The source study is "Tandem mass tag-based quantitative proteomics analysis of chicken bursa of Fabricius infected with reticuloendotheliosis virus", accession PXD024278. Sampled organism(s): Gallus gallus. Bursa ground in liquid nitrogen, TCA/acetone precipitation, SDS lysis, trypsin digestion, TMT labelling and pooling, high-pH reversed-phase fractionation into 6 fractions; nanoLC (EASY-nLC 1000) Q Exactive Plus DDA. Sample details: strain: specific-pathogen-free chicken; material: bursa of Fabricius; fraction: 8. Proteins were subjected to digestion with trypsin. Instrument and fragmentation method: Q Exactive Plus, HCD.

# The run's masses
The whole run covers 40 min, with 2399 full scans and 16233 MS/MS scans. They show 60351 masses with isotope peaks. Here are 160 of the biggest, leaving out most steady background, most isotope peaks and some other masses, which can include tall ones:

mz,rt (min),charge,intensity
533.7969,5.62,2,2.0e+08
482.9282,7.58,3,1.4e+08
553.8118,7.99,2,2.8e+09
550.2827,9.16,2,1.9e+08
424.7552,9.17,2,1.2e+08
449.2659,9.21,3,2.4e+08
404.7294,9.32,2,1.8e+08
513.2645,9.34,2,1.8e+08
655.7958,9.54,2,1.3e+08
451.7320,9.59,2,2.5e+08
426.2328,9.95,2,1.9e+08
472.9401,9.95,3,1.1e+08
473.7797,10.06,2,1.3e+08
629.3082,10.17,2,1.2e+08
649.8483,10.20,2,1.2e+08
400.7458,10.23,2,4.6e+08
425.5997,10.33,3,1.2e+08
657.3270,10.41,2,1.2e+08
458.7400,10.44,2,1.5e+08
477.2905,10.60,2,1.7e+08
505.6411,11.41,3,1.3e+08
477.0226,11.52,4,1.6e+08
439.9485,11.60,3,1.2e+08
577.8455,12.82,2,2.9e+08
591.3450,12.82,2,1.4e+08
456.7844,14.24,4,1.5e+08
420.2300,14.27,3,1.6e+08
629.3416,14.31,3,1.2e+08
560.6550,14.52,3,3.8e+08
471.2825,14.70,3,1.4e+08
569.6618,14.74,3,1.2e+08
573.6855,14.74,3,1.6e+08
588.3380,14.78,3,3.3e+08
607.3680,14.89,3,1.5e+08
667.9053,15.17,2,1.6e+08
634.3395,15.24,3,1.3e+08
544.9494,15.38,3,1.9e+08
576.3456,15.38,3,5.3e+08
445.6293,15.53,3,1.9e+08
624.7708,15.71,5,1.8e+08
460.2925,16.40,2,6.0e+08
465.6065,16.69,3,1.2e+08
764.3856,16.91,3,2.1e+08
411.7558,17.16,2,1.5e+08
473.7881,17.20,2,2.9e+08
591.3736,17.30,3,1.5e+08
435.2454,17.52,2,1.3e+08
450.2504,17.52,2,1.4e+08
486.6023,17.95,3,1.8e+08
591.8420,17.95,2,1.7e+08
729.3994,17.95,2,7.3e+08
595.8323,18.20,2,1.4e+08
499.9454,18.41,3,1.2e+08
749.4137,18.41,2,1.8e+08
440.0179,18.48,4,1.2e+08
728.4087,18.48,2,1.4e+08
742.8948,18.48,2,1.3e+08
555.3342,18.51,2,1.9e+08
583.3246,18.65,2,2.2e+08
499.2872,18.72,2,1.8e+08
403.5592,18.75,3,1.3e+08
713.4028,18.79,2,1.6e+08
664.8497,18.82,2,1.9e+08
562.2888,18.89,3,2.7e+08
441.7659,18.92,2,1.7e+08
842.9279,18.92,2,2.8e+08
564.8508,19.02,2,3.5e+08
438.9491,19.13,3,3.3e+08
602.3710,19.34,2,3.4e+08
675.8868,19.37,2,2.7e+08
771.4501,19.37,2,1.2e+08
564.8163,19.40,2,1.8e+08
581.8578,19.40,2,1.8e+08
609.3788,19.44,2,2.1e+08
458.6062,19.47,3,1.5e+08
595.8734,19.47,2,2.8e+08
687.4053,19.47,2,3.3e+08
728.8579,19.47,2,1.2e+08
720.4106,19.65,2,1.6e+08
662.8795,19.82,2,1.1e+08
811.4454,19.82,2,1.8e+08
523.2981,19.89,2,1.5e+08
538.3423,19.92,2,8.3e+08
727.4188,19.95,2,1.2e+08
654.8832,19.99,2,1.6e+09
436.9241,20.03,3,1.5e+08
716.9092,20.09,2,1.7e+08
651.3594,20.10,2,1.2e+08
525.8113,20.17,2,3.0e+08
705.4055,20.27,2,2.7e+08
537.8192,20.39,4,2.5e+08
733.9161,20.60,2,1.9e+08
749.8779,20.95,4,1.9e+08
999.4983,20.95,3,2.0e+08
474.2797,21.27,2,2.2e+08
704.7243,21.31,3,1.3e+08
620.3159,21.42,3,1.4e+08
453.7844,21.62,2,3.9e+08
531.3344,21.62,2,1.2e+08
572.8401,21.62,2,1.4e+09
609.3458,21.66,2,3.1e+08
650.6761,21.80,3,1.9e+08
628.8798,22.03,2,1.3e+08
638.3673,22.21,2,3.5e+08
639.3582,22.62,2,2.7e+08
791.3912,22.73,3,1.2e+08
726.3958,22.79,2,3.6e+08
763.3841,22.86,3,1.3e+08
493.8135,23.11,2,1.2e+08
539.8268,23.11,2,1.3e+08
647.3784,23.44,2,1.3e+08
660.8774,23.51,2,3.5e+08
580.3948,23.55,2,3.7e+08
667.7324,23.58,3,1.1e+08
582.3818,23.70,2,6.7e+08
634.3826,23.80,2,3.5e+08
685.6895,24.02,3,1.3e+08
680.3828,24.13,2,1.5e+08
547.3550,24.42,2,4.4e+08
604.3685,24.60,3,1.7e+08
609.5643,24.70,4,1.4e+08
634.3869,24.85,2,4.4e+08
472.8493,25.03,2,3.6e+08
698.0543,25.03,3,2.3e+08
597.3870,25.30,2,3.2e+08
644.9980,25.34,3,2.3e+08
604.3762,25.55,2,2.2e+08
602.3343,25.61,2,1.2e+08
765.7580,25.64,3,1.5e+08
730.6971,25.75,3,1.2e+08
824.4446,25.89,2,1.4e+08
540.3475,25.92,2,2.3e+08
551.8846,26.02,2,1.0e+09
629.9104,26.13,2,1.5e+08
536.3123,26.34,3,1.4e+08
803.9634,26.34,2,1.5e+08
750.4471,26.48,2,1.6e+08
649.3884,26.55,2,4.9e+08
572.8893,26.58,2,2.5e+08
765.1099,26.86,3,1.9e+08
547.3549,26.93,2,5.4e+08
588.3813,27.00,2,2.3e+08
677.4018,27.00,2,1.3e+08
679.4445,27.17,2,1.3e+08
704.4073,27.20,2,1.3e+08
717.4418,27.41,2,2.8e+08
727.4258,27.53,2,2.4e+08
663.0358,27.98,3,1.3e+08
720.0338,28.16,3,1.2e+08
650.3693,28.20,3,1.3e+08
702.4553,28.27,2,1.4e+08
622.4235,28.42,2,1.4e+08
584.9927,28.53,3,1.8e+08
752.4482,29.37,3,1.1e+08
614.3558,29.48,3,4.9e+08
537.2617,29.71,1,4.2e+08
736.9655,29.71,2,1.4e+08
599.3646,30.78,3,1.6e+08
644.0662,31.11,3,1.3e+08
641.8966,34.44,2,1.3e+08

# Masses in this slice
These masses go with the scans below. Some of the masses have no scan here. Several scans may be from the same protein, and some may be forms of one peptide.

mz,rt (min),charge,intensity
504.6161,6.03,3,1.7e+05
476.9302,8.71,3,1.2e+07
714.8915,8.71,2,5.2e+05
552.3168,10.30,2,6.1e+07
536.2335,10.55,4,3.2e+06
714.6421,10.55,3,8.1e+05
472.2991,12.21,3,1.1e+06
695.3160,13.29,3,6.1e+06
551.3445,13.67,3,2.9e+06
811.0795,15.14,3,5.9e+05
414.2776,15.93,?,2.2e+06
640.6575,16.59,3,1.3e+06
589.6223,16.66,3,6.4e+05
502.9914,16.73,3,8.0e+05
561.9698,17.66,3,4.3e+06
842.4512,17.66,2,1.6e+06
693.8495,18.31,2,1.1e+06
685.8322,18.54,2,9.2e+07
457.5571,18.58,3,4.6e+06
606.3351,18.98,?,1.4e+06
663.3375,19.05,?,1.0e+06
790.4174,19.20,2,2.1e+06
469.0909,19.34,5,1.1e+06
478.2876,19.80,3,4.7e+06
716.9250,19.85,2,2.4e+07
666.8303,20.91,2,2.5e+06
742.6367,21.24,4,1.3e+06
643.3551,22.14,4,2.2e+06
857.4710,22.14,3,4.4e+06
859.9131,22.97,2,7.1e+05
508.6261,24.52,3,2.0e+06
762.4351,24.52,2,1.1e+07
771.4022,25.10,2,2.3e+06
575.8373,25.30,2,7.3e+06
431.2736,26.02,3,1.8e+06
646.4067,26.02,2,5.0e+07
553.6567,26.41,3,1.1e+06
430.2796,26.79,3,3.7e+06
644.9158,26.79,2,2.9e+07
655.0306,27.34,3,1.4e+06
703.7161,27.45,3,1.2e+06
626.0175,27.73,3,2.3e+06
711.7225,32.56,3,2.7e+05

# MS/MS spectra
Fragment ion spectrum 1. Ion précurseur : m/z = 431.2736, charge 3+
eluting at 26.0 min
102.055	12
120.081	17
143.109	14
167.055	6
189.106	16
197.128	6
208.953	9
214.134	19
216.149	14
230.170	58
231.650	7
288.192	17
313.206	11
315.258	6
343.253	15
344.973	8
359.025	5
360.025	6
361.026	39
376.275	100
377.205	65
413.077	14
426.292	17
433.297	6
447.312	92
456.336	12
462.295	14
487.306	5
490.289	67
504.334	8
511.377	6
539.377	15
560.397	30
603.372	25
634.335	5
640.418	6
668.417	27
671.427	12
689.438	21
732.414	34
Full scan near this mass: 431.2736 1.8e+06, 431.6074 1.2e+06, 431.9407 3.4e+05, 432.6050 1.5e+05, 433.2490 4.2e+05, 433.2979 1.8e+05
Labelled peaks: 376.275 y1 | 447.312 y2 | 560.397 y3 | 689.438 y4 | 377.205 b1 | 490.289 b2 | 603.372 b3 | 732.414 b4 | 671.427 y4-H2O | 426.292 b2-CH4SO | 539.377 b3-CH4SO | 668.417 b4-CH4SO | 462.295 a2 | 102.055 imm(E) | 230.170 cleaved tag
Peptide: [TMT6plex]-M[Oxidation]LLELAK[TMT6plex] (prob. 60%); alternatively [TMT6plex]-M[Oxidation]LIELAK[TMT6plex] (prob. 40%)

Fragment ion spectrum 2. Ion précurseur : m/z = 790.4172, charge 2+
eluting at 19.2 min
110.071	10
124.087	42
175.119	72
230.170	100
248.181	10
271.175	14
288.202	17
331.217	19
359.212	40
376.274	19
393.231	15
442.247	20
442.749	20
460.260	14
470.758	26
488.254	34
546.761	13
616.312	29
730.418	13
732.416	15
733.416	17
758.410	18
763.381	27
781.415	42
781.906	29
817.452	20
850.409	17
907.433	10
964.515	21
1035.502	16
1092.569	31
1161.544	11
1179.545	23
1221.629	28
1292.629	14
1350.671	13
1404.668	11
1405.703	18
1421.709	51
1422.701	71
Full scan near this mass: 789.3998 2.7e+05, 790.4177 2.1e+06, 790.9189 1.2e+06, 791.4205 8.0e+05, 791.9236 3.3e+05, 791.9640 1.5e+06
Labelled peaks: 175.119 y1 | 288.202 y2 | 730.418 y7 | 817.452 y8 | 964.515 y9 | 1092.569 y10 | 1221.629 y11 | 359.212 b1 | 488.254 b2 | 616.312 b3 | 763.381 b4 | 850.409 b5 | 907.433 b6 | 1179.545 b9 | 1292.629 b10 | 1405.703 b11 | 271.175 y2-NH3 | 1161.544 b9-H2O | 331.217 a1 | 460.260 a2 | 781.415 prec-H2O 2+ | 781.906 prec-NH3 2+ | 230.170 cleaved tag
Peptide: [TMT6plex]-EEQFSGQGSLLR (prob. 99%)

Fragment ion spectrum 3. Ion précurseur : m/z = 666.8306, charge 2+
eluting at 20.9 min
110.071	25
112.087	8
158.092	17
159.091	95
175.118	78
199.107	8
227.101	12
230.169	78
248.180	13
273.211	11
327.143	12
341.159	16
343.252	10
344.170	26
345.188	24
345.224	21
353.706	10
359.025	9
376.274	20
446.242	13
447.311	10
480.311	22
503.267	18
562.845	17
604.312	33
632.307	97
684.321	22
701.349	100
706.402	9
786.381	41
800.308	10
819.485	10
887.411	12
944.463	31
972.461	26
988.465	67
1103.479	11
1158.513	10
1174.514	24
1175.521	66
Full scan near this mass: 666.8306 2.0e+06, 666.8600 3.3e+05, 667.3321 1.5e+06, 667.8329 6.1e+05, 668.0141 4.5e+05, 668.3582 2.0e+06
Labelled peaks: 175.118 y1 | 701.349 y5 | 887.411 y7 | 988.465 y8 | 446.242 b2 | 503.267 b3 | 632.307 b4 | 786.381 b6 | 972.461 b7 | 158.092 y1-NH3 | 344.170 y2-NH3 | 684.321 y5-NH3 | 604.312 a4 | 944.463 a7 | 199.107 int. EP-CO | 227.101 int. EP | 341.159 int. PGW | 112.087 imm(R-NH3) | 159.091 imm(W) | 230.169 cleaved tag
Peptide: [TMT6plex]-DTGEPGWWR (prob. 99%)

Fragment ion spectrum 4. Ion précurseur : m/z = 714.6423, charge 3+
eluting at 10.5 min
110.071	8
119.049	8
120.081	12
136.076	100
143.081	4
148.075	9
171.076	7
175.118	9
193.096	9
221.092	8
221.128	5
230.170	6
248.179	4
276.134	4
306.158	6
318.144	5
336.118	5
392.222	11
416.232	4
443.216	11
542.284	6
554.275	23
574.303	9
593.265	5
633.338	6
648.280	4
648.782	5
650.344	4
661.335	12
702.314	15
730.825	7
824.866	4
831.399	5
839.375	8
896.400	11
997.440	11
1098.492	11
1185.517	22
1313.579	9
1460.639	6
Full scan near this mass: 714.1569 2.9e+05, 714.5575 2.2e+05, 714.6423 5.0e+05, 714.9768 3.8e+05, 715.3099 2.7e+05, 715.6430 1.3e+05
Labelled peaks: 175.118 y1 | 306.158 y2 | 443.216 y3 | 542.284 y4 | 702.314 y5 | 839.375 y6 | 896.400 y7 | 997.440 y8 | 1098.492 y9 | 1185.517 y10 | 593.265 y10 2+ | 1313.579 y11 | 1460.639 y12 | 730.825 y12 2+ | 824.866 y14 2+ | 221.092 b2 | 336.118 b3 | 648.782 y11-NH3 2+ | 193.096 a2 | 276.134 int. FQ | 110.071 imm(H) | 120.081 imm(F) | 136.076 imm(Y)
Peptide: YGDGTSTFQSTTGHC[Carbamidomethyl]VHMR (prob. 99%)

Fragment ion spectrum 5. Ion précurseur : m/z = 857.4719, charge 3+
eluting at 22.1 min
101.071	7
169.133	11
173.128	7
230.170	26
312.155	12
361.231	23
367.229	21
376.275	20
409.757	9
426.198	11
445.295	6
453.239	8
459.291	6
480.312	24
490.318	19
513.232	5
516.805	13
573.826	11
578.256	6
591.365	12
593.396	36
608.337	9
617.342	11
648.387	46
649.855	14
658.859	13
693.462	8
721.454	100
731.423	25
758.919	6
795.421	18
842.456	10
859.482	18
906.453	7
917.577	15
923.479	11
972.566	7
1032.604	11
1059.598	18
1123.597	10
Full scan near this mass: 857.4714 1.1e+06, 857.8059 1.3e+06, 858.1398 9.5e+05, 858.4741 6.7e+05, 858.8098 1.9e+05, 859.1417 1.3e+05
Labelled peaks: 376.275 y1 | 490.318 y2 | 591.365 y3 | 648.387 y4 | 795.421 y5 | 923.479 y6 | 1123.597 y8 | 367.229 b1 | 480.312 b2 | 593.396 b3 | 721.454 b4 | 361.231 b4 2+ | 409.757 b5 2+ | 917.577 b6 | 459.291 b6 2+ | 1032.604 b7 | 516.805 b7 2+ | 573.826 b8 2+ | 617.342 b9 2+ | 731.423 y5-CH4SO | 859.482 y6-CH4SO | 906.453 y6-NH3 | 453.239 y6-H2O 2+ | 972.566 y7-CH4SO | 1059.598 y8-CH4SO | 608.337 b9-H2O 2+ | 658.859 b10-H2O 2+ | 758.919 b12-H2O 2+ | 693.462 a4 | 312.155 int. PVD | 426.198 int. PVDN | 513.232 int. PVDNS | 101.071 imm(Q) | 230.170 cleaved tag
Peptide: [TMT6plex]-HILQPVDNSTISLQM[Oxidation]GTNK[TMT6plex] (prob. 99%)

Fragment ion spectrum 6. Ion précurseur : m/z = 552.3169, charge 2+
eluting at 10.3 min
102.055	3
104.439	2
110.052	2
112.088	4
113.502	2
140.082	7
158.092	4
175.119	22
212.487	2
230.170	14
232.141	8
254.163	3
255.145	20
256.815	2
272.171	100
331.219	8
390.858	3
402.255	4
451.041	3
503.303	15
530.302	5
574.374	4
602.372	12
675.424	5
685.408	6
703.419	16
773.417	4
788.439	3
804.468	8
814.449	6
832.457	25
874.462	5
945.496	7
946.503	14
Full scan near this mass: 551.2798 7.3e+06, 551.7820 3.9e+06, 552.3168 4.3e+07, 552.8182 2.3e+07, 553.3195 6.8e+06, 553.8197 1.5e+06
Labelled peaks: 175.119 y1 | 272.171 y2 | 773.417 y7 | 331.219 b1 | 402.255 b2 | 503.303 b3 | 602.372 b4 | 703.419 b5 | 832.457 b6 | 158.092 y1-NH3 | 254.163 y2-H2O | 255.145 y2-NH3 | 685.408 b5-H2O | 814.449 b6-H2O | 574.374 a4 | 675.424 a5 | 804.468 a6 | 102.055 imm(E) | 112.088 imm(R-NH3) | 230.170 cleaved tag
Peptide: [TMT6plex]-TATVTEPR (prob. 99%)

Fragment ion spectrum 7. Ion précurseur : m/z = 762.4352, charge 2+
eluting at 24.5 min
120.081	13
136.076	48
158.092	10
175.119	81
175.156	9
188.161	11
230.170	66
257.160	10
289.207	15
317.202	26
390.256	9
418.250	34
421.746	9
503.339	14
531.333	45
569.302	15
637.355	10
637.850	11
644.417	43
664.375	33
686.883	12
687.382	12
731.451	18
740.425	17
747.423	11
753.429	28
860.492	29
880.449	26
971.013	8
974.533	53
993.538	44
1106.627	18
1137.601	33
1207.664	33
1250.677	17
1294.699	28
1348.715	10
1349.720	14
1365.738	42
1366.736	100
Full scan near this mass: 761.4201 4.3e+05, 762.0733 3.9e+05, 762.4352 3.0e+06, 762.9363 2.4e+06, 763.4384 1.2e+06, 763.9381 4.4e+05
Labelled peaks: 175.119 y1 | 664.375 y5 | 880.449 y7 | 993.538 y8 | 1106.627 y9 | 1207.664 y10 | 317.202 b1 | 418.250 b2 | 531.333 b3 | 644.417 b4 | 731.451 b5 | 860.492 b6 | 974.533 b7 | 1137.601 b8 | 1250.677 b9 | 158.092 y1-NH3 | 257.160 y2-NH3 | 289.207 a1 | 390.256 a2 | 503.339 a3 | 753.429 prec-H2O 2+ | 136.076 imm(Y) | 230.170 cleaved tag
Peptide: [TMT6plex]-STIISENYLVR (prob. 99%)

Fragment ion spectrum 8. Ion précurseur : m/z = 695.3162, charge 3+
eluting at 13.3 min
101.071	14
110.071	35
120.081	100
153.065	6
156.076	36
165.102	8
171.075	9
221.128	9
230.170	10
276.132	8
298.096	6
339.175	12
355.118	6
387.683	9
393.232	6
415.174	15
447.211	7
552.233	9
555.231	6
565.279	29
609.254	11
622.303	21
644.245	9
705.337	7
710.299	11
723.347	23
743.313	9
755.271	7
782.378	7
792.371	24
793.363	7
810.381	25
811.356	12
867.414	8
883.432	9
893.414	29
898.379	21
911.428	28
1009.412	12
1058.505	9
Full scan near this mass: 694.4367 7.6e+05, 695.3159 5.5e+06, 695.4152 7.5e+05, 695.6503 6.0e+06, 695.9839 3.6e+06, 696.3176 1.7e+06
Labelled peaks: 156.076 y1 | 415.174 y3 | 552.233 y4 | 609.254 y5 | 710.299 y6 | 811.356 y7 | 898.379 y8 | 393.232 b1 | 565.279 b3 | 622.303 b4 | 723.347 b5 | 810.381 b6 | 911.428 b7 | 1058.505 b8 | 1009.412 y9-NH3 | 705.337 b5-H2O | 792.371 b6-H2O | 893.414 b7-H2O | 883.432 a7 | 276.132 int. FQ | 298.096 int. HC[Carbamidomethyl] | 355.118 int. GHC[Carbamidomethyl] | 101.071 imm(Q) | 110.071 imm(H) | 120.081 imm(F) | 230.170 cleaved tag
Peptide: [TMT6plex]-YGDGTSTFQSTTGHC[Carbamidomethyl]VH (prob. 99%)

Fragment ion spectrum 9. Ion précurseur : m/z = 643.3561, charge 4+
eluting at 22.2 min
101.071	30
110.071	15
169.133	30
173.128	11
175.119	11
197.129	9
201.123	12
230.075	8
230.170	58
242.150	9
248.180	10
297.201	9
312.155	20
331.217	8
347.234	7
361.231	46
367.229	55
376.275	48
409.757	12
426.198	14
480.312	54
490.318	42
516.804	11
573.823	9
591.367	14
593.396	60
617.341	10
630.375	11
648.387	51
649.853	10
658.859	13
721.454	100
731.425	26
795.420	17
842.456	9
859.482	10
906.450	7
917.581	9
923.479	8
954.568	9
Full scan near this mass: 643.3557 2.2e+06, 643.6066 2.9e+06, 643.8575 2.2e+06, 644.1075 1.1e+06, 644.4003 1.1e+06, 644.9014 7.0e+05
The same neutral mass as scan 5, in a different charge state and at about the same time. Shared peaks include that scan's b8 2+, b9 2+, y1, y2, y3, y4, y5 and y6.
Labelled peaks: 376.275 y1 | 490.318 y2 | 591.367 y3 | 648.387 y4 | 795.420 y5 | 923.479 y6 | 367.229 b1 | 480.312 b2 | 593.396 b3 | 297.201 b3 2+ | 721.454 b4 | 361.231 b4 2+ | 409.757 b5 2+ | 917.581 b6 | 516.804 b7 2+ | 573.823 b8 2+ | 617.341 b9 2+ | 630.375 y4-H2O | 731.425 y5-CH4SO | 859.482 y6-CH4SO | 906.450 y6-NH3 | 658.859 b10-H2O 2+ | 169.133 int. PV-CO | 173.128 int. IS-CO | 197.129 int. PV | 201.123 int. IS | 230.075 int. DN | 242.150 int. LQ | 312.155 int. PVD | 426.198 int. PVDN | 101.071 imm(Q) | 110.071 imm(H) | 230.170 cleaved tag
Peptide: [TMT6plex]-HILQPVDNSTISLQM[Oxidation]GTNK[TMT6plex] (prob. 99%)

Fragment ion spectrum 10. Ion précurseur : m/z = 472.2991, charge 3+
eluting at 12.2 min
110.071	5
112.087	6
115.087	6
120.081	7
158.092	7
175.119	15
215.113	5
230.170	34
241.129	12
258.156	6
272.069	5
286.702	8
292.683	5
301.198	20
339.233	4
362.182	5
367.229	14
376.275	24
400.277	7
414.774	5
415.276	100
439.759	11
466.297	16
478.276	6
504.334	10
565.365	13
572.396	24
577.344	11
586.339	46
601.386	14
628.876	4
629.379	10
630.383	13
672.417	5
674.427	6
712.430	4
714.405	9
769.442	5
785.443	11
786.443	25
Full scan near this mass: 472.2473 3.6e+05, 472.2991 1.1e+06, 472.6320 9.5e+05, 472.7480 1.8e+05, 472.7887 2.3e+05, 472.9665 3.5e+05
Labelled peaks: 376.275 y1 | 572.396 y3 | 286.702 y3 2+ | 415.276 y5 2+ | 400.277 b2 | 586.339 b4 | 466.297 prec-H2O 3+ | 258.156 int. TR | 112.087 imm(R-NH3) | 230.170 cleaved tag
Peptide: [TMT6plex]-AVAN[Deamidated]TRPVK[TMT6plex] (prob. 75%); alternatively something else (prob. 25%)

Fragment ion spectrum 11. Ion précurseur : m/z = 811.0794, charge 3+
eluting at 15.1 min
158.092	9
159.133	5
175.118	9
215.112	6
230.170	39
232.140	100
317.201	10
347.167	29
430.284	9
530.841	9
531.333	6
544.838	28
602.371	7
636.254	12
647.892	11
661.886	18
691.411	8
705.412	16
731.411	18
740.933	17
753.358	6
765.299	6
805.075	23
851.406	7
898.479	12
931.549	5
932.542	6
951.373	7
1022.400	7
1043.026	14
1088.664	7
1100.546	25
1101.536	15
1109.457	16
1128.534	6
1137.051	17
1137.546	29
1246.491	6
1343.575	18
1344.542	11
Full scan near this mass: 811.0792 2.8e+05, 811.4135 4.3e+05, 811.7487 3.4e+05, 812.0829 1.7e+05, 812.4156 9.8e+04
Labelled peaks: 175.118 y1 | 232.140 y2 | 347.167 y3 | 636.254 y6 | 765.299 y7 | 951.373 y8 | 1022.400 y9 | 1109.457 y10 | 1246.491 y11 | 1343.575 y12 | 317.201 b1 | 430.284 b2 | 531.333 b3 | 602.371 b4 | 731.411 b5 | 1088.664 b6 | 544.838 b6 2+ | 661.886 b8 2+ | 705.412 b9 2+ | 740.933 b10 2+ | 898.479 b12 2+ | 1043.026 b15 2+ | 1100.546 b16 2+ | 158.092 y1-NH3 | 215.112 y2-NH3 | 805.075 prec-H2O 3+ | 230.170 cleaved tag
Peptide: [TMT6plex]-SLTAEK[TMT6plex]PHSAWESSDDGR (prob. 99%)

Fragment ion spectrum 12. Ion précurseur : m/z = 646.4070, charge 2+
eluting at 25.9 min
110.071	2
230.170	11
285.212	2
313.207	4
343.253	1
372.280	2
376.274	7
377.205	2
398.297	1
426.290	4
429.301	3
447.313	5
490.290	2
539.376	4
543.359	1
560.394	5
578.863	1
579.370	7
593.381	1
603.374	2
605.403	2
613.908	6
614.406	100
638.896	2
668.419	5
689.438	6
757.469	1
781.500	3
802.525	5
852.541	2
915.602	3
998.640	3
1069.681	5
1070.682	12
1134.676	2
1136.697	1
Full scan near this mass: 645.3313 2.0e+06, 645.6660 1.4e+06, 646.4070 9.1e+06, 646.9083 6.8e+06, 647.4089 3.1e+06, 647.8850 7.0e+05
Labelled peaks: 376.274 y1 | 447.313 y2 | 560.394 y3 | 689.438 y4 | 802.525 y5 | 915.602 y6 | 377.205 b1 | 490.290 b2 | 603.374 b3 | 429.301 y2-H2O | 426.290 b2-CH4SO | 539.376 b3-CH4SO | 668.419 b4-CH4SO | 781.500 b5-CH4SO | 852.541 b6-CH4SO | 614.406 prec-CH4SO 2+ | 230.170 cleaved tag
Peptide: [TMT6plex]-M[Oxidation]LLELAK[TMT6plex] (prob. 60%); alternatively [TMT6plex]-M[Oxidation]LIELAK[TMT6plex] (prob. 40%)

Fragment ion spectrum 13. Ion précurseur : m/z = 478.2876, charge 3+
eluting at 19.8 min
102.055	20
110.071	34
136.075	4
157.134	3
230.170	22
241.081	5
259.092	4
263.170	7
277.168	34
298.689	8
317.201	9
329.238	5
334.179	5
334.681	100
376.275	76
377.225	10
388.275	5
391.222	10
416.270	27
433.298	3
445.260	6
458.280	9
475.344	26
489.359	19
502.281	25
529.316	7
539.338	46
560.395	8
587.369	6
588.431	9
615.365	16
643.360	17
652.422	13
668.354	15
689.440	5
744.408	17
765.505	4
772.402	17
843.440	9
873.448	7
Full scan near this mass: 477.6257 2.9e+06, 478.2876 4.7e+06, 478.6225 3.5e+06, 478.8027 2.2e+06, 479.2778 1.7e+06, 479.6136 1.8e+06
Labelled peaks: 376.275 y1 | 489.359 y2 | 560.395 y3 | 689.440 y4 | 317.201 b1 | 445.260 b2 | 502.281 b3 | 615.365 b4 | 744.408 b5 | 873.448 b6 | 587.369 a4 | 102.055 imm(E) | 230.170 cleaved tag
Peptide: [TMT6plex]-SQGIEEALK[TMT6plex] (prob. 99%)

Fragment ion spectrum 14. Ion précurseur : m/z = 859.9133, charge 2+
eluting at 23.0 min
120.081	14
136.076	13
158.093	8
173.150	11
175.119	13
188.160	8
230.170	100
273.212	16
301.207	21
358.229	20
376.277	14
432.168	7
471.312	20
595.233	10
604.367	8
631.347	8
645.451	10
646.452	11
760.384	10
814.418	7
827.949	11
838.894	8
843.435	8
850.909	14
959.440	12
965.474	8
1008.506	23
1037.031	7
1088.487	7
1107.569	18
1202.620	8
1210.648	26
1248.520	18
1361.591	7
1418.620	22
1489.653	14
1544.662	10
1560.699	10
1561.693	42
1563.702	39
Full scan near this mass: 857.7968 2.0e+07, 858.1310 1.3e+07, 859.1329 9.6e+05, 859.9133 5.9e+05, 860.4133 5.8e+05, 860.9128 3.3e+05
Labelled peaks: 175.119 y1 | 1088.487 y9 | 1248.520 y10 | 1361.591 y11 | 358.229 b1 | 471.312 b2 | 631.347 b3 | 158.093 y1-NH3 | 760.384 y7-H2O | 850.909 prec-H2O 2+ | 120.081 imm(F) | 136.076 imm(Y) | 230.170 cleaved tag
Peptide: [TMT6plex]-QIC[Carbamidomethyl]M[Oxidation]YSSFQPGR (prob. 70%); alternatively something else (prob. 30%)

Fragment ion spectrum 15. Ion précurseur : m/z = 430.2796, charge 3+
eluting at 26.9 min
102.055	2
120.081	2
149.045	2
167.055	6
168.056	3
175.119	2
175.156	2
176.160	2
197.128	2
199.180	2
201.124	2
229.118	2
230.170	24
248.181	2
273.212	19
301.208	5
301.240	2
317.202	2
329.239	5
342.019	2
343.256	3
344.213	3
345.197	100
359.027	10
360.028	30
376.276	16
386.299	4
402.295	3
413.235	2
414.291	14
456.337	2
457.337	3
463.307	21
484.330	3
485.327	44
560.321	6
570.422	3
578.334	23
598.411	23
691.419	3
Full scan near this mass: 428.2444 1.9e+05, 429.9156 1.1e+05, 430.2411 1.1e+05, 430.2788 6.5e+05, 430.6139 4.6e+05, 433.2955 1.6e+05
Labelled peaks: 376.276 y1 | 463.307 y2 | 578.334 y3 | 691.419 y4 | 301.208 b1 | 414.291 b2 | 485.327 b3 | 598.411 b4 | 560.321 y3-H2O | 273.212 a1 | 386.299 a2 | 457.337 a3 | 201.124 int. ID-CO | 229.118 int. ID | 230.170 cleaved tag
Peptide: [TMT6plex]-ALALIDSK[TMT6plex] (prob. 99%)

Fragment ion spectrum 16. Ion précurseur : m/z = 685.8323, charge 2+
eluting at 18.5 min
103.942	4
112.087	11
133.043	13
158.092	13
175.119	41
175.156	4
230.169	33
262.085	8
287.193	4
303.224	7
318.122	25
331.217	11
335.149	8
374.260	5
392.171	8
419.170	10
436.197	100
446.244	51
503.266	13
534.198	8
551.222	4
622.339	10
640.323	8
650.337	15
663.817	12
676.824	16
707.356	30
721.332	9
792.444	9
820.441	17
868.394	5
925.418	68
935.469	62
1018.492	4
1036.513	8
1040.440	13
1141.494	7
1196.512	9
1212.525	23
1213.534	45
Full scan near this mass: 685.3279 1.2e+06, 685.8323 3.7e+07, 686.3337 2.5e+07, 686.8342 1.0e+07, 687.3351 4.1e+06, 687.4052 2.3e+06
Labelled peaks: 175.119 y1 | 335.149 y2 | 436.197 y3 | 551.222 y4 | 721.332 y6 | 868.394 y7 | 925.418 y8 | 1040.440 y9 | 331.217 b1 | 446.244 b2 | 503.266 b3 | 650.337 b4 | 707.356 b5 | 820.441 b6 | 935.469 b7 | 1036.513 b8 | 158.092 y1-NH3 | 318.122 y2-NH3 | 419.170 y3-NH3 | 534.198 y4-NH3 | 303.224 a1 | 622.339 a4 | 792.444 a6 | 676.824 prec-H2O 2+ | 262.085 int. TC[Carbamidomethyl] | 112.087 imm(R-NH3) | 133.043 imm(C(cam)) | 230.169 cleaved tag
Peptide: [TMT6plex]-TDGFGLDTC[Carbamidomethyl]R (prob. 99%)

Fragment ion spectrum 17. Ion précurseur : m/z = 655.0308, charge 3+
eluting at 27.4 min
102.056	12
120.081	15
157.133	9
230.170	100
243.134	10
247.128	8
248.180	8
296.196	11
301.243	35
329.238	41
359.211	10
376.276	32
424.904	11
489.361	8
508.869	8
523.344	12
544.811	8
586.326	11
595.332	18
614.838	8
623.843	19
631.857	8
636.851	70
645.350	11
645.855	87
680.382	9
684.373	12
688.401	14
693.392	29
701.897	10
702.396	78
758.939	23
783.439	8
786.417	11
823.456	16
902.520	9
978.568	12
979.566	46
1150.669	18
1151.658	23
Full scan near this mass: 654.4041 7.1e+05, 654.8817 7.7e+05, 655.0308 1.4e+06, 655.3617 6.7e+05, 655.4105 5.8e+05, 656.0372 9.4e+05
Labelled peaks: no ion series assigned
Peptide: no confident match

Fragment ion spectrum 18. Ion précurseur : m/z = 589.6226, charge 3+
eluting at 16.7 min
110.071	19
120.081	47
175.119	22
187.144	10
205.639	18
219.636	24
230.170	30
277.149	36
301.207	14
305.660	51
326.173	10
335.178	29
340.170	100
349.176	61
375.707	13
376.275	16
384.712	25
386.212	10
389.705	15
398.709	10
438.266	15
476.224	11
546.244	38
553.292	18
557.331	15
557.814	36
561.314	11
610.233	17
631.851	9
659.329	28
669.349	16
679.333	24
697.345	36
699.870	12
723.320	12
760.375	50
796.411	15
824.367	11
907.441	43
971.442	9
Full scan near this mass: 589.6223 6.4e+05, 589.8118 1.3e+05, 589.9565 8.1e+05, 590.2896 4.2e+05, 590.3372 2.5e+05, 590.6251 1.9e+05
Labelled peaks: 175.119 y1 | 723.320 y5 | 824.367 y6 | 971.442 y7 | 301.207 b1 | 438.266 b2 | 219.636 b2 2+ | 553.292 b3 | 277.149 b3 2+ | 305.660 b4 2+ | 697.345 b5 | 349.176 b5 2+ | 796.411 b6 | 398.709 b6 2+ | 659.329 b10 2+ | 386.212 y3-CH4SO | 546.244 y4-CH4SO | 760.375 y6-CH4SO | 907.441 y7-CH4SO | 679.333 b5-H2O | 340.170 b5-H2O 2+ | 389.705 b6-H2O 2+ | 669.349 a5 | 110.071 imm(H) | 120.081 imm(F) | 230.170 cleaved tag
Peptide: [TMT6plex]-AHDGSVFTLC[Carbamidomethyl]QM[Oxidation]R (prob. 99%)

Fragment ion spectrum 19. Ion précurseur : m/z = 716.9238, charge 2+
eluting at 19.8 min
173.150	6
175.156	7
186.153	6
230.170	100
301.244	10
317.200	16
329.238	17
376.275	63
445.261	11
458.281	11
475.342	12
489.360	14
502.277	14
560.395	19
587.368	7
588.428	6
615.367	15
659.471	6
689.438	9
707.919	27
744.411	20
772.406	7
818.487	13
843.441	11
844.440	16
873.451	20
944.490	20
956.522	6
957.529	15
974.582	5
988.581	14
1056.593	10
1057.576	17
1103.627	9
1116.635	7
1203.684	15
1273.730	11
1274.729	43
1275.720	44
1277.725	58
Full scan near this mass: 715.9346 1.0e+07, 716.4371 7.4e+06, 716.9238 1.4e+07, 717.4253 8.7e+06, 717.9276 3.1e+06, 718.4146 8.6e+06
Same neutral mass as scan 13, in a different charge state and at about the same time. Shared peaks include scan 13's b3, b4, b5, b6, y1, y2, y3 and y4.
Labelled peaks: 376.275 y1 | 489.360 y2 | 560.395 y3 | 689.438 y4 | 818.487 y5 | 988.581 y7 | 1116.635 y8 | 317.200 b1 | 445.261 b2 | 502.277 b3 | 615.367 b4 | 744.411 b5 | 873.451 b6 | 944.490 b7 | 1057.576 b8 | 587.368 a4 | 707.919 prec-H2O 2+ | 230.170 cleaved tag
Peptide: [TMT6plex]-SQGIEEALK[TMT6plex] (prob. 99%)
Another precursor seems to contribute: [TMT6plex]-VEANEALVK[TMT6plex] [z=2] - 458.281 b2 | 475.342 y2 | 588.428 y3 | 772.406 b5 | 843.441 b6 | 956.522 b7

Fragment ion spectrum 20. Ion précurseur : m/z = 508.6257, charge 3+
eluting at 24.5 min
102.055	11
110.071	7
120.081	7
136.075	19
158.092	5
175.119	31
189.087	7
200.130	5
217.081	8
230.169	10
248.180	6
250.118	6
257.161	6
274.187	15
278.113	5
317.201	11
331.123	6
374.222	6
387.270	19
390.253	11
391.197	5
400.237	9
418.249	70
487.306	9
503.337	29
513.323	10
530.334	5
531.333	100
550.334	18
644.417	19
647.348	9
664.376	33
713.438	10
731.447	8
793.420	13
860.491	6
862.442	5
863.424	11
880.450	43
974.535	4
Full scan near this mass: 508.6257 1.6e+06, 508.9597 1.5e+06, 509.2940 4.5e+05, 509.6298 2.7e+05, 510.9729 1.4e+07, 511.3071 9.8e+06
The same neutral mass as scan 7, at another charge and at about the same time. The peaks in common include that scan's b3, b4, b5, b6, b7, y1, y5 and y7.
Labelled peaks: 175.119 y1 | 274.187 y2 | 387.270 y3 | 550.334 y4 | 664.376 y5 | 793.420 y6 | 880.450 y7 | 317.201 b1 | 418.249 b2 | 531.333 b3 | 644.417 b4 | 731.447 b5 | 860.491 b6 | 974.535 b7 | 158.092 y1-NH3 | 257.161 y2-NH3 | 647.348 y5-NH3 | 862.442 y7-H2O | 863.424 y7-NH3 | 400.237 b2-H2O | 513.323 b3-H2O | 713.438 b5-H2O | 390.253 a2 | 503.337 a3 | 189.087 int. SE-CO | 217.081 int. SE | 250.118 int. NY-CO | 278.113 int. NY | 331.123 int. SEN | 391.197 int. NYL | 102.055 imm(E) | 136.075 imm(Y) | 230.169 cleaved tag
Peptide: [TMT6plex]-STIISENYLVR (prob. 99%)

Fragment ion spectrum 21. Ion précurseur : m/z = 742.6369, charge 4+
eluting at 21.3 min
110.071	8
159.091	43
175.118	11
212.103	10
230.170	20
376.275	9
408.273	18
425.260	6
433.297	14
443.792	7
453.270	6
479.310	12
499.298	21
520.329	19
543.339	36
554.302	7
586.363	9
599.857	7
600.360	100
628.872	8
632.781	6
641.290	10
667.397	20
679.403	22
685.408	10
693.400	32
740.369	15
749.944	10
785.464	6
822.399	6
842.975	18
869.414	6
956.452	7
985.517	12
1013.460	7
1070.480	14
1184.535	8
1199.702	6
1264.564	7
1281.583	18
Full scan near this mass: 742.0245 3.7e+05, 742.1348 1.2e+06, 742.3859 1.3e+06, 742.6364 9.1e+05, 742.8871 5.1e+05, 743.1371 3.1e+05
Labelled peaks: 175.118 y1 | 425.260 y3 | 554.302 y4 | 740.369 y6 | 869.414 y7 | 956.452 y8 | 1013.460 y9 | 1070.480 y10 | 1184.535 y11 | 1281.583 y12 | 641.290 y12 2+ | 408.273 b3 2+ | 443.792 b4 2+ | 479.310 b5 2+ | 543.339 b6 2+ | 1199.702 b7 | 600.360 b7 2+ | 693.400 b8 2+ | 749.944 b9 2+ | 785.464 b10 2+ | 842.975 b11 2+ | 1264.564 y12-NH3 | 632.781 y12-NH3 2+ | 212.103 int. PN | 110.071 imm(H) | 159.091 imm(W) | 230.170 cleaved tag
Peptide: [TMT6plex]-K[TMT6plex]IDAAQNWLADPNGGSEGEEHIR selected as M+2 (prob. 99%)

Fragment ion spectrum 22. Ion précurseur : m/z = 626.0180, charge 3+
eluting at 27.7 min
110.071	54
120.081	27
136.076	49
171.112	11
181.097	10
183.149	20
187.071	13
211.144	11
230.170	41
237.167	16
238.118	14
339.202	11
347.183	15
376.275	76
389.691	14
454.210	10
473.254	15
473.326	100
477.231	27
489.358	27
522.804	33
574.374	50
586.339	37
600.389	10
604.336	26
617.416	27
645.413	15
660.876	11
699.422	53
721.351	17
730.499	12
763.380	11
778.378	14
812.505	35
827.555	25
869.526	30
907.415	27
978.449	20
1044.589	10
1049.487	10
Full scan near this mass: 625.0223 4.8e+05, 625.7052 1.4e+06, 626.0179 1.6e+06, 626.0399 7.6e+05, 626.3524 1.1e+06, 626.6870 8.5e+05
Labelled peaks: 376.275 y1 | 489.358 y2 | 617.416 y3 | 730.499 y4 | 827.555 y5 | 477.231 b2 | 721.351 b4 | 778.378 b5 | 907.415 b6 | 978.449 b7 | 1049.487 b8 | 600.389 y3-NH3 | 339.202 int. PLQ | 120.081 imm(F) | 230.170 cleaved tag
Peptide: [TMT6plex]-SC[Carbamidomethyl]PFGEAAPLQLK[TMT6plex] (prob. 99%)
Another precursor seems to contribute: [TMT6plex]-DQLLLGPTYATPK[TMT6plex] [z=3] - 473.254 b2 | 473.326 y2 | 574.374 y3 | 586.339 b3 | 645.413 y4 | 699.422 b4 | 812.505 b5 | 869.526 b6

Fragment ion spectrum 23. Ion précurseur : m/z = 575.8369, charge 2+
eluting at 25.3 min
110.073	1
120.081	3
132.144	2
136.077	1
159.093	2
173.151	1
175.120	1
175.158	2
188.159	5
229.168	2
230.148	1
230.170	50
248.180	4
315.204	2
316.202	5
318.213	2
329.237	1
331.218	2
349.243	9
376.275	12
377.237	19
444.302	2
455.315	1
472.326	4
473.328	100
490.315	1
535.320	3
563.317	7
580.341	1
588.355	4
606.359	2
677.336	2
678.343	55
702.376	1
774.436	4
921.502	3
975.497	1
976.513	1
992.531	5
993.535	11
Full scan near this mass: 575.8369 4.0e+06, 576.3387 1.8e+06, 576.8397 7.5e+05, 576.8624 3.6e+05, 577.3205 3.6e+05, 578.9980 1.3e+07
Labelled peaks: 175.120 y1 | 331.218 y2 | 444.302 y3 | 588.355 y5 | 774.436 y6 | 377.237 b1 | 563.317 b2 | 349.243 a1 | 535.320 a2 | 120.081 imm(F) | 159.093 imm(W) | 230.170 cleaved tag
Peptide: [TMT6plex]-FWGSLRR (prob. 75%); alternatively something else (prob. 25%)

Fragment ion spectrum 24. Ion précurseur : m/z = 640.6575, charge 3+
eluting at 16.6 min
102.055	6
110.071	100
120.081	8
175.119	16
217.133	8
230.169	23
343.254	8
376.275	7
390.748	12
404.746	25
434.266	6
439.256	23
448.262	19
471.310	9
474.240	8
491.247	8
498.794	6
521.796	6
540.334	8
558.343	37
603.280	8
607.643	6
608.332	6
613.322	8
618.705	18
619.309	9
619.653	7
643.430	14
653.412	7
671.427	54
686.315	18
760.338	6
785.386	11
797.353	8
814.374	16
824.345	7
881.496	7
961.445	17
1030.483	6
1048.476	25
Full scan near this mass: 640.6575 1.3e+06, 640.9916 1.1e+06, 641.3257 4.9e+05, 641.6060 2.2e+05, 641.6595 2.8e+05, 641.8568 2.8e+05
Labelled peaks: 175.119 y1 | 474.240 y4 | 603.280 y5 | 343.254 b1 | 471.310 b2 | 558.343 b3 | 671.427 b4 | 404.746 b5 2+ | 448.262 b6 2+ | 521.796 b7 2+ | 686.315 y6-CH4SO | 814.374 y7-CH4SO | 961.445 y8-CH4SO | 1048.476 y9-CH4SO | 540.334 b3-H2O | 653.412 b4-H2O | 439.256 b6-H2O 2+ | 643.430 a4 | 102.055 imm(E) | 110.071 imm(H) | 120.081 imm(F) | 230.169 cleaved tag
Peptide: [TMT6plex]-IQSLHSFQM[Oxidation]ENANR (prob. 99%)

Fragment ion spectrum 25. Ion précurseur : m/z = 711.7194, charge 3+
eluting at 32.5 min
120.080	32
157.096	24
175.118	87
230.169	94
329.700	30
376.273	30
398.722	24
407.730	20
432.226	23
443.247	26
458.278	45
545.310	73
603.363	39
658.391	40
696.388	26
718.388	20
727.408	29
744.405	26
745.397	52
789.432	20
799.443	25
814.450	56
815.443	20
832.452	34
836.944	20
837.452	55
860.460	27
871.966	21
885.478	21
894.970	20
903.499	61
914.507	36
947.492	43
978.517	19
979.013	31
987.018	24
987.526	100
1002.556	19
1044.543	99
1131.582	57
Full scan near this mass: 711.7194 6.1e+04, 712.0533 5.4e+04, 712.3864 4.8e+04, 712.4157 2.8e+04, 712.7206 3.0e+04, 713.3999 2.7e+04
Labelled peaks: 175.118 y1 | 603.363 y5 | 718.388 y6 | 789.432 y7 | 860.460 y8 | 947.492 y9 | 1044.543 y10 | 1131.582 y11 | 432.226 b2 | 545.310 b3 | 658.391 b4 | 832.452 b6 | 903.499 b7 | 1002.556 b8 | 727.408 b5-H2O | 814.450 b6-H2O | 885.478 b7-H2O | 230.169 cleaved tag
Peptide: [TMT6plex]-SDLLSSAVSPSAADLLMAR (prob. 99%)

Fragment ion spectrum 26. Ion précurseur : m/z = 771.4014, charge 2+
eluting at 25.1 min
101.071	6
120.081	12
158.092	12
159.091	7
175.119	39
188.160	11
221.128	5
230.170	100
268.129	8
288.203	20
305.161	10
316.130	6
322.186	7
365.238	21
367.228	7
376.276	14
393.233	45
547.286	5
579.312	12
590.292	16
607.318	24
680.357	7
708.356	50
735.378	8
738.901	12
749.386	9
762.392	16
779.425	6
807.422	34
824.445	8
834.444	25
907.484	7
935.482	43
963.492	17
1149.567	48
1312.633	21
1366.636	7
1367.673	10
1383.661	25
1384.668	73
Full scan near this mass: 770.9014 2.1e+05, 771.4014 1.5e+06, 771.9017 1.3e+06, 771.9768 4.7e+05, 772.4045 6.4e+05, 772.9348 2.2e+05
Labelled peaks: 175.119 y1 | 322.186 y2 | 607.318 y5 | 735.378 y6 | 834.444 y7 | 963.492 y8 | 1149.567 y9 | 393.233 b1 | 579.312 b2 | 708.356 b3 | 807.422 b4 | 935.482 b5 | 1367.673 b9 | 158.092 y1-NH3 | 305.161 y2-NH3 | 590.292 y5-NH3 | 365.238 a1 | 680.357 a3 | 779.425 a4 | 907.484 a5 | 762.392 prec-H2O 2+ | 316.130 int. WE | 101.071 imm(Q) | 120.081 imm(F) | 159.091 imm(W) | 230.170 cleaved tag
Peptide: [TMT6plex]-YWEVQPSTFR (prob. 99%)

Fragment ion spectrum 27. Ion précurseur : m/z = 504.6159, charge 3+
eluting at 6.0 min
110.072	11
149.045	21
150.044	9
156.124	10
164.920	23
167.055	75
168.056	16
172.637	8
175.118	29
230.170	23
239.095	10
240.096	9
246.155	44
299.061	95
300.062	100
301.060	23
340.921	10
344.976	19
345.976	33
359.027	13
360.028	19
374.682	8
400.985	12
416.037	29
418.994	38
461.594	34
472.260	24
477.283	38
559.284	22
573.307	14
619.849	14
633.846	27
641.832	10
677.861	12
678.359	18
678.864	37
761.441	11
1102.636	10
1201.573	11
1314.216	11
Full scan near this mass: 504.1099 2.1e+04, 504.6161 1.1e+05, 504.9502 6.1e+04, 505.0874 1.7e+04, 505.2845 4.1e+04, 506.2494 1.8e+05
Labelled peaks: 175.118 y1 | 246.155 y2 | 472.260 y4 | 559.284 y5 | 573.307 y9 2+ | 477.283 b5 2+ | 633.846 b8 2+ | 110.072 imm(H) | 230.170 cleaved tag
Peptide: [TMT6plex]-HGK[TMT6plex]GDSPEAR (prob. 99%)

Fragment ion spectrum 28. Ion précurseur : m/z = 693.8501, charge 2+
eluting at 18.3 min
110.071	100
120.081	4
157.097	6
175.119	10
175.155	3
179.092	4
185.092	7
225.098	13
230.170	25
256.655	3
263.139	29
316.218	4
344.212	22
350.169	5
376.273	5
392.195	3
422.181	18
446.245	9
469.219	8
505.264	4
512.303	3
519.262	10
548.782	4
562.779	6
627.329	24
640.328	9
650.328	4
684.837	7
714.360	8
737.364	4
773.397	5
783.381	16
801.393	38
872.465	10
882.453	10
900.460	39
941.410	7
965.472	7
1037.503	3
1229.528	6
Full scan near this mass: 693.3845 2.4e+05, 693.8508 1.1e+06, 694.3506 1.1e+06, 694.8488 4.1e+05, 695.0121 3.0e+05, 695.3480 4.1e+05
Labelled peaks: no ion series assigned
Peptide: no reliable match

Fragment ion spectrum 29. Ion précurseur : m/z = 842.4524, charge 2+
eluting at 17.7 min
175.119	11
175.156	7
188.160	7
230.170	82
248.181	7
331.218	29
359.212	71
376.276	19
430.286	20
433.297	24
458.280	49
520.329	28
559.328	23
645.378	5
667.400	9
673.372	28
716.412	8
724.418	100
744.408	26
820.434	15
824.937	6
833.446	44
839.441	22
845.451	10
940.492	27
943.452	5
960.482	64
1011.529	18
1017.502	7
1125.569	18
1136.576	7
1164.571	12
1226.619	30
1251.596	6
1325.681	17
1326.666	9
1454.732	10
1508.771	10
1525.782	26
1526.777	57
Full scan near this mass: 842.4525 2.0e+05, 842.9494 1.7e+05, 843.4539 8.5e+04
Labelled peaks: 376.276 y1 | 433.297 y2 | 520.329 y3 | 667.400 y4 | 724.418 y5 | 839.441 y6 | 940.492 y7 | 1011.529 y8 | 1125.569 y9 | 1226.619 y10 | 1325.681 y11 | 359.212 b1 | 458.280 b2 | 559.328 b3 | 673.372 b4 | 744.408 b5 | 845.451 b6 | 960.482 b7 | 1017.502 b8 | 1164.571 b9 | 1251.596 b10 | 943.452 b7-NH3 | 331.218 a1 | 430.286 a2 | 645.378 a4 | 716.412 a5 | 1136.576 a9 | 833.446 prec-H2O 2+ | 230.170 cleaved tag
Peptide: [TMT6plex]-EVTNATDGFSGK[TMT6plex] (prob. 99%)

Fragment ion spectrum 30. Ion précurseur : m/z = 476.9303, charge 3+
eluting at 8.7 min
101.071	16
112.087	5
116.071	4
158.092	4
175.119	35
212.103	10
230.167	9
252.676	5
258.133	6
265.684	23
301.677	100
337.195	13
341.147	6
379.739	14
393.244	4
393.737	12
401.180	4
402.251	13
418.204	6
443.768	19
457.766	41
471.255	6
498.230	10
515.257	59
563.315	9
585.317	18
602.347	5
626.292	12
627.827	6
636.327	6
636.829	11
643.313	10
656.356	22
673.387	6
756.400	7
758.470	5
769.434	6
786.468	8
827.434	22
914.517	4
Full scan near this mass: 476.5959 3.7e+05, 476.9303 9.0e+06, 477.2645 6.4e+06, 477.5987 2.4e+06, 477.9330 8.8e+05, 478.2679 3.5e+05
Labelled peaks: 175.119 y1 | 418.204 y3 | 515.257 y4 | 258.133 y4 2+ | 643.313 y5 | 756.400 y6 | 827.434 y7 | 602.347 b3 | 301.677 b3 2+ | 673.387 b4 | 337.195 b4 2+ | 786.468 b5 | 393.737 b5 2+ | 914.517 b6 | 457.766 b6 2+ | 563.315 b8 2+ | 158.092 y1-NH3 | 401.180 y3-NH3 | 498.230 y4-NH3 | 626.292 y5-NH3 | 585.317 b3-NH3 | 656.356 b4-NH3 | 769.434 b5-NH3 | 758.470 a5 | 471.255 prec-NH3 3+ | 212.103 int. PN | 341.147 int. PNE | 101.071 imm(Q) | 112.087 imm(R-NH3)
Peptide: [TMT6plex]-RTDALQPNER (prob. 99%)

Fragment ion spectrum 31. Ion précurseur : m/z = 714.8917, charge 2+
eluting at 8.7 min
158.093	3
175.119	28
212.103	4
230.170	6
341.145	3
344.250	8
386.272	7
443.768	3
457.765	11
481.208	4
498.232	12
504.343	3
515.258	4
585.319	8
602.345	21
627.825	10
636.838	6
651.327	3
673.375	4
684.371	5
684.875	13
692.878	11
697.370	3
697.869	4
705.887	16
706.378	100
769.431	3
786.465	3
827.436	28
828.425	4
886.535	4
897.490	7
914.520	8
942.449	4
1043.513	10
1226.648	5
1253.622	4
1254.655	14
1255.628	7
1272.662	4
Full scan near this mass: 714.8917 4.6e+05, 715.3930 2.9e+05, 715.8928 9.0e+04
Same neutral mass as scan 30, in a different charge state and at about the same time. Shared peaks include scan 30's b3, b4, b5, b6, b6 2+, y1, y4 and y7.
Labelled peaks: 175.119 y1 | 515.258 y4 | 827.436 y7 | 942.449 y8 | 1043.513 y9 | 386.272 b1 | 602.345 b3 | 673.375 b4 | 786.465 b5 | 914.520 b6 | 457.765 b6 2+ | 1254.655 b9 | 627.825 b9 2+ | 158.093 y1-NH3 | 498.232 y4-NH3 | 585.319 b3-NH3 | 769.431 b5-NH3 | 897.490 b6-NH3 | 705.887 prec-H2O 2+ | 706.378 prec-NH3 2+ | 212.103 int. PN | 341.145 int. PNE | 230.170 cleaved tag
Peptide: [TMT6plex]-RTDALQPNER (prob. 99%)

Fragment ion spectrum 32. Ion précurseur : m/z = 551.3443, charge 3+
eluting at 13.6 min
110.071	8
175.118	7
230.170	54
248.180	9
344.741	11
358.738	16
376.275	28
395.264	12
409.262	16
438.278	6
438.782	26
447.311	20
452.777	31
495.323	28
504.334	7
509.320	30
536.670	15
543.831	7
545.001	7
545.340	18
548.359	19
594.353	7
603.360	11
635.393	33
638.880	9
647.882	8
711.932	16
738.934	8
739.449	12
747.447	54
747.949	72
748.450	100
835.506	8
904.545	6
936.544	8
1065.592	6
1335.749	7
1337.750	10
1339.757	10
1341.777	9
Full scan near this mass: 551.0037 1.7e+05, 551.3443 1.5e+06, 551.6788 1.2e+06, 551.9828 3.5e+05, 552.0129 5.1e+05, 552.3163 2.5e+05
Labelled peaks: 376.275 y1 | 447.311 y2 | 548.359 y3 | 635.393 y4 | 835.506 y6 | 936.544 y7 | 1065.592 y8 | 358.738 b2 2+ | 409.262 b3 2+ | 904.545 b4 | 452.777 b4 2+ | 509.320 b5 2+ | 603.360 b7 2+ | 638.880 b8 2+ | 543.831 b6-H2O 2+ | 594.353 b7-H2O 2+ | 545.340 prec-H2O 3+ | 230.170 cleaved tag
Peptide: [TMT6plex]-K[TMT6plex]ETSLSTAK[TMT6plex] (prob. 99%)

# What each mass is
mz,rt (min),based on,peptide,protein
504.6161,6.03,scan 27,[TMT6plex]-HGK[TMT6plex]GDSPEAR,VCL
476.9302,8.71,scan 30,[TMT6plex]-RTDALQPNER,a variant or close relative of GOLM1
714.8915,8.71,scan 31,[TMT6plex]-RTDALQPNER,a variant or close relative of GOLM1
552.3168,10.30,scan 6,[TMT6plex]-TATVTEPR,EFTUD2
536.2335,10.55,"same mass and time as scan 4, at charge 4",YGDGTSTFQSTTGHC[Carbamidomethyl]VHMR,HNRNPH1
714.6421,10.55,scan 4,YGDGTSTFQSTTGHC[Carbamidomethyl]VHMR,HNRNPH1
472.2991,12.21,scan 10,[TMT6plex]-AVAN[Deamidated]TRPVK[TMT6plex] (uncertain),"VCL, if the peptide is right"
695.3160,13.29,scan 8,[TMT6plex]-YGDGTSTFQSTTGHC[Carbamidomethyl]VH,HNRNPH1
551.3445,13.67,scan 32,[TMT6plex]-K[TMT6plex]ETSLSTAK[TMT6plex],EML4
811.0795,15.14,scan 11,[TMT6plex]-SLTAEK[TMT6plex]PHSAWESSDDGR,EML4
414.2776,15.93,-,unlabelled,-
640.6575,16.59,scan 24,[TMT6plex]-IQSLHSFQM[Oxidation]ENANR,GOLM1
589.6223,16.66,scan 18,[TMT6plex]-AHDGSVFTLC[Carbamidomethyl]QM[Oxidation]R,EML4
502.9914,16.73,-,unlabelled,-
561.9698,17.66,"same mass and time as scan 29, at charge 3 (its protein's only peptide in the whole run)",[TMT6plex]-EVTNATDGFSGK[TMT6plex],Interleukin-1 receptor-associated kinase-like 2 (Q5F382) (rests on one peptide)
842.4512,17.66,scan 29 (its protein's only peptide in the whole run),[TMT6plex]-EVTNATDGFSGK[TMT6plex],Interleukin-1 receptor-associated kinase-like 2 (Q5F382) (rests on one peptide)
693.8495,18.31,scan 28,unlabelled,-
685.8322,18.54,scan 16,[TMT6plex]-TDGFGLDTC[Carbamidomethyl]R,Calpain small subunit (O42134)
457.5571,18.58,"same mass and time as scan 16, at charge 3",[TMT6plex]-TDGFGLDTC[Carbamidomethyl]R,Calpain small subunit (O42134)
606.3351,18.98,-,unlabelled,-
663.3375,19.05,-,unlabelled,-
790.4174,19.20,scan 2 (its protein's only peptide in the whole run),[TMT6plex]-EEQFSGQGSLLR,RAB44 (rests on one peptide)
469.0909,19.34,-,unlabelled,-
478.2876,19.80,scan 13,[TMT6plex]-SQGIEEALK[TMT6plex],VCL
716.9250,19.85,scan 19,[TMT6plex]-SQGIEEALK[TMT6plex],VCL
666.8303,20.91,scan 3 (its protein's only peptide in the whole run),[TMT6plex]-DTGEPGWWR,CD2AP (rests on one peptide)
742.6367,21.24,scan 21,[TMT6plex]-K[TMT6plex]IDAAQNWLADPNGGSEGEEHIR selected as M+2,VCL
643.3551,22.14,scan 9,[TMT6plex]-HILQPVDNSTISLQM[Oxidation]GTNK[TMT6plex],CNN3
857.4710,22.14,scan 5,[TMT6plex]-HILQPVDNSTISLQM[Oxidation]GTNK[TMT6plex],CNN3
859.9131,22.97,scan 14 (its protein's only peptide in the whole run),[TMT6plex]-QIC[Carbamidomethyl]M[Oxidation]YSSFQPGR (uncertain),"ZSWIM5, if the peptide is right (rests on one peptide)"
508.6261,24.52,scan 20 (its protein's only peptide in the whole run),[TMT6plex]-STIISENYLVR,DOCK2 (rests on one peptide)
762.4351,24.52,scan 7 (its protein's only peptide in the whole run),[TMT6plex]-STIISENYLVR,DOCK2 (rests on one peptide)
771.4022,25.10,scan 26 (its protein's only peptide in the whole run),[TMT6plex]-YWEVQPSTFR,BGN (rests on one peptide)
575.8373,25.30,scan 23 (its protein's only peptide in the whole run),[TMT6plex]-FWGSLRR (uncertain),"FRMD8, if the peptide is right (rests on one peptide)"
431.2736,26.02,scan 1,[TMT6plex]-M[Oxidation]LLELAK[TMT6plex] (I or L uncertain),EFTUD2
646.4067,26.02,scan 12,[TMT6plex]-M[Oxidation]LLELAK[TMT6plex] (I or L uncertain),EFTUD2
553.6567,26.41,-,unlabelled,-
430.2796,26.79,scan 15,[TMT6plex]-ALALIDSK[TMT6plex],VCL
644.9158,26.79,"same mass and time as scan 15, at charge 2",[TMT6plex]-ALALIDSK[TMT6plex],VCL
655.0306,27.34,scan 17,unlabelled,-
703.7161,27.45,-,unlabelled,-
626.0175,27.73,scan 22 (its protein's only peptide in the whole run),[TMT6plex]-SC[Carbamidomethyl]PFGEAAPLQLK[TMT6plex],SIVA1 (rests on one peptide)
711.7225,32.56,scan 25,[TMT6plex]-SDLLSSAVSPSAADLLMAR,ASPSCR1

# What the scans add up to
- Scans 1, 6 and 12: 2 peptides of 116 kDa U5 small nuclear ribonucleoprotein component (EFTUD2, Q5F3X4). These scans cover residues 562-569 and 957-963 of its 972 residues.
- Scans 4 and 8: 2 peptides of Heterogeneous nuclear ribonucleoprotein H1 (HNRNPH1, A0A8V0YJ12). These scans cover residues 328-346 of its 528 residues.
- Scans 11, 18 and 32: 3 peptides of EMAP like 4 (EML4, A0A8V0Z7Y3). These scans cover residues 147-155, 218-235 and 561-573 of its 1031 residues.
- Scans 13, 15, 19, 21 and 27: 4 peptides of Vinculin (VCL, P12003). These scans cover residues 220-228, 269-276, 387-409 and 451-460 of its 1135 residues. Scan 10 may belong here too.
- Scans 24, 30 and 31: 2 peptides of Golgi membrane protein 1 (GOLM1, A0A8V0XUQ5) or of its close relatives.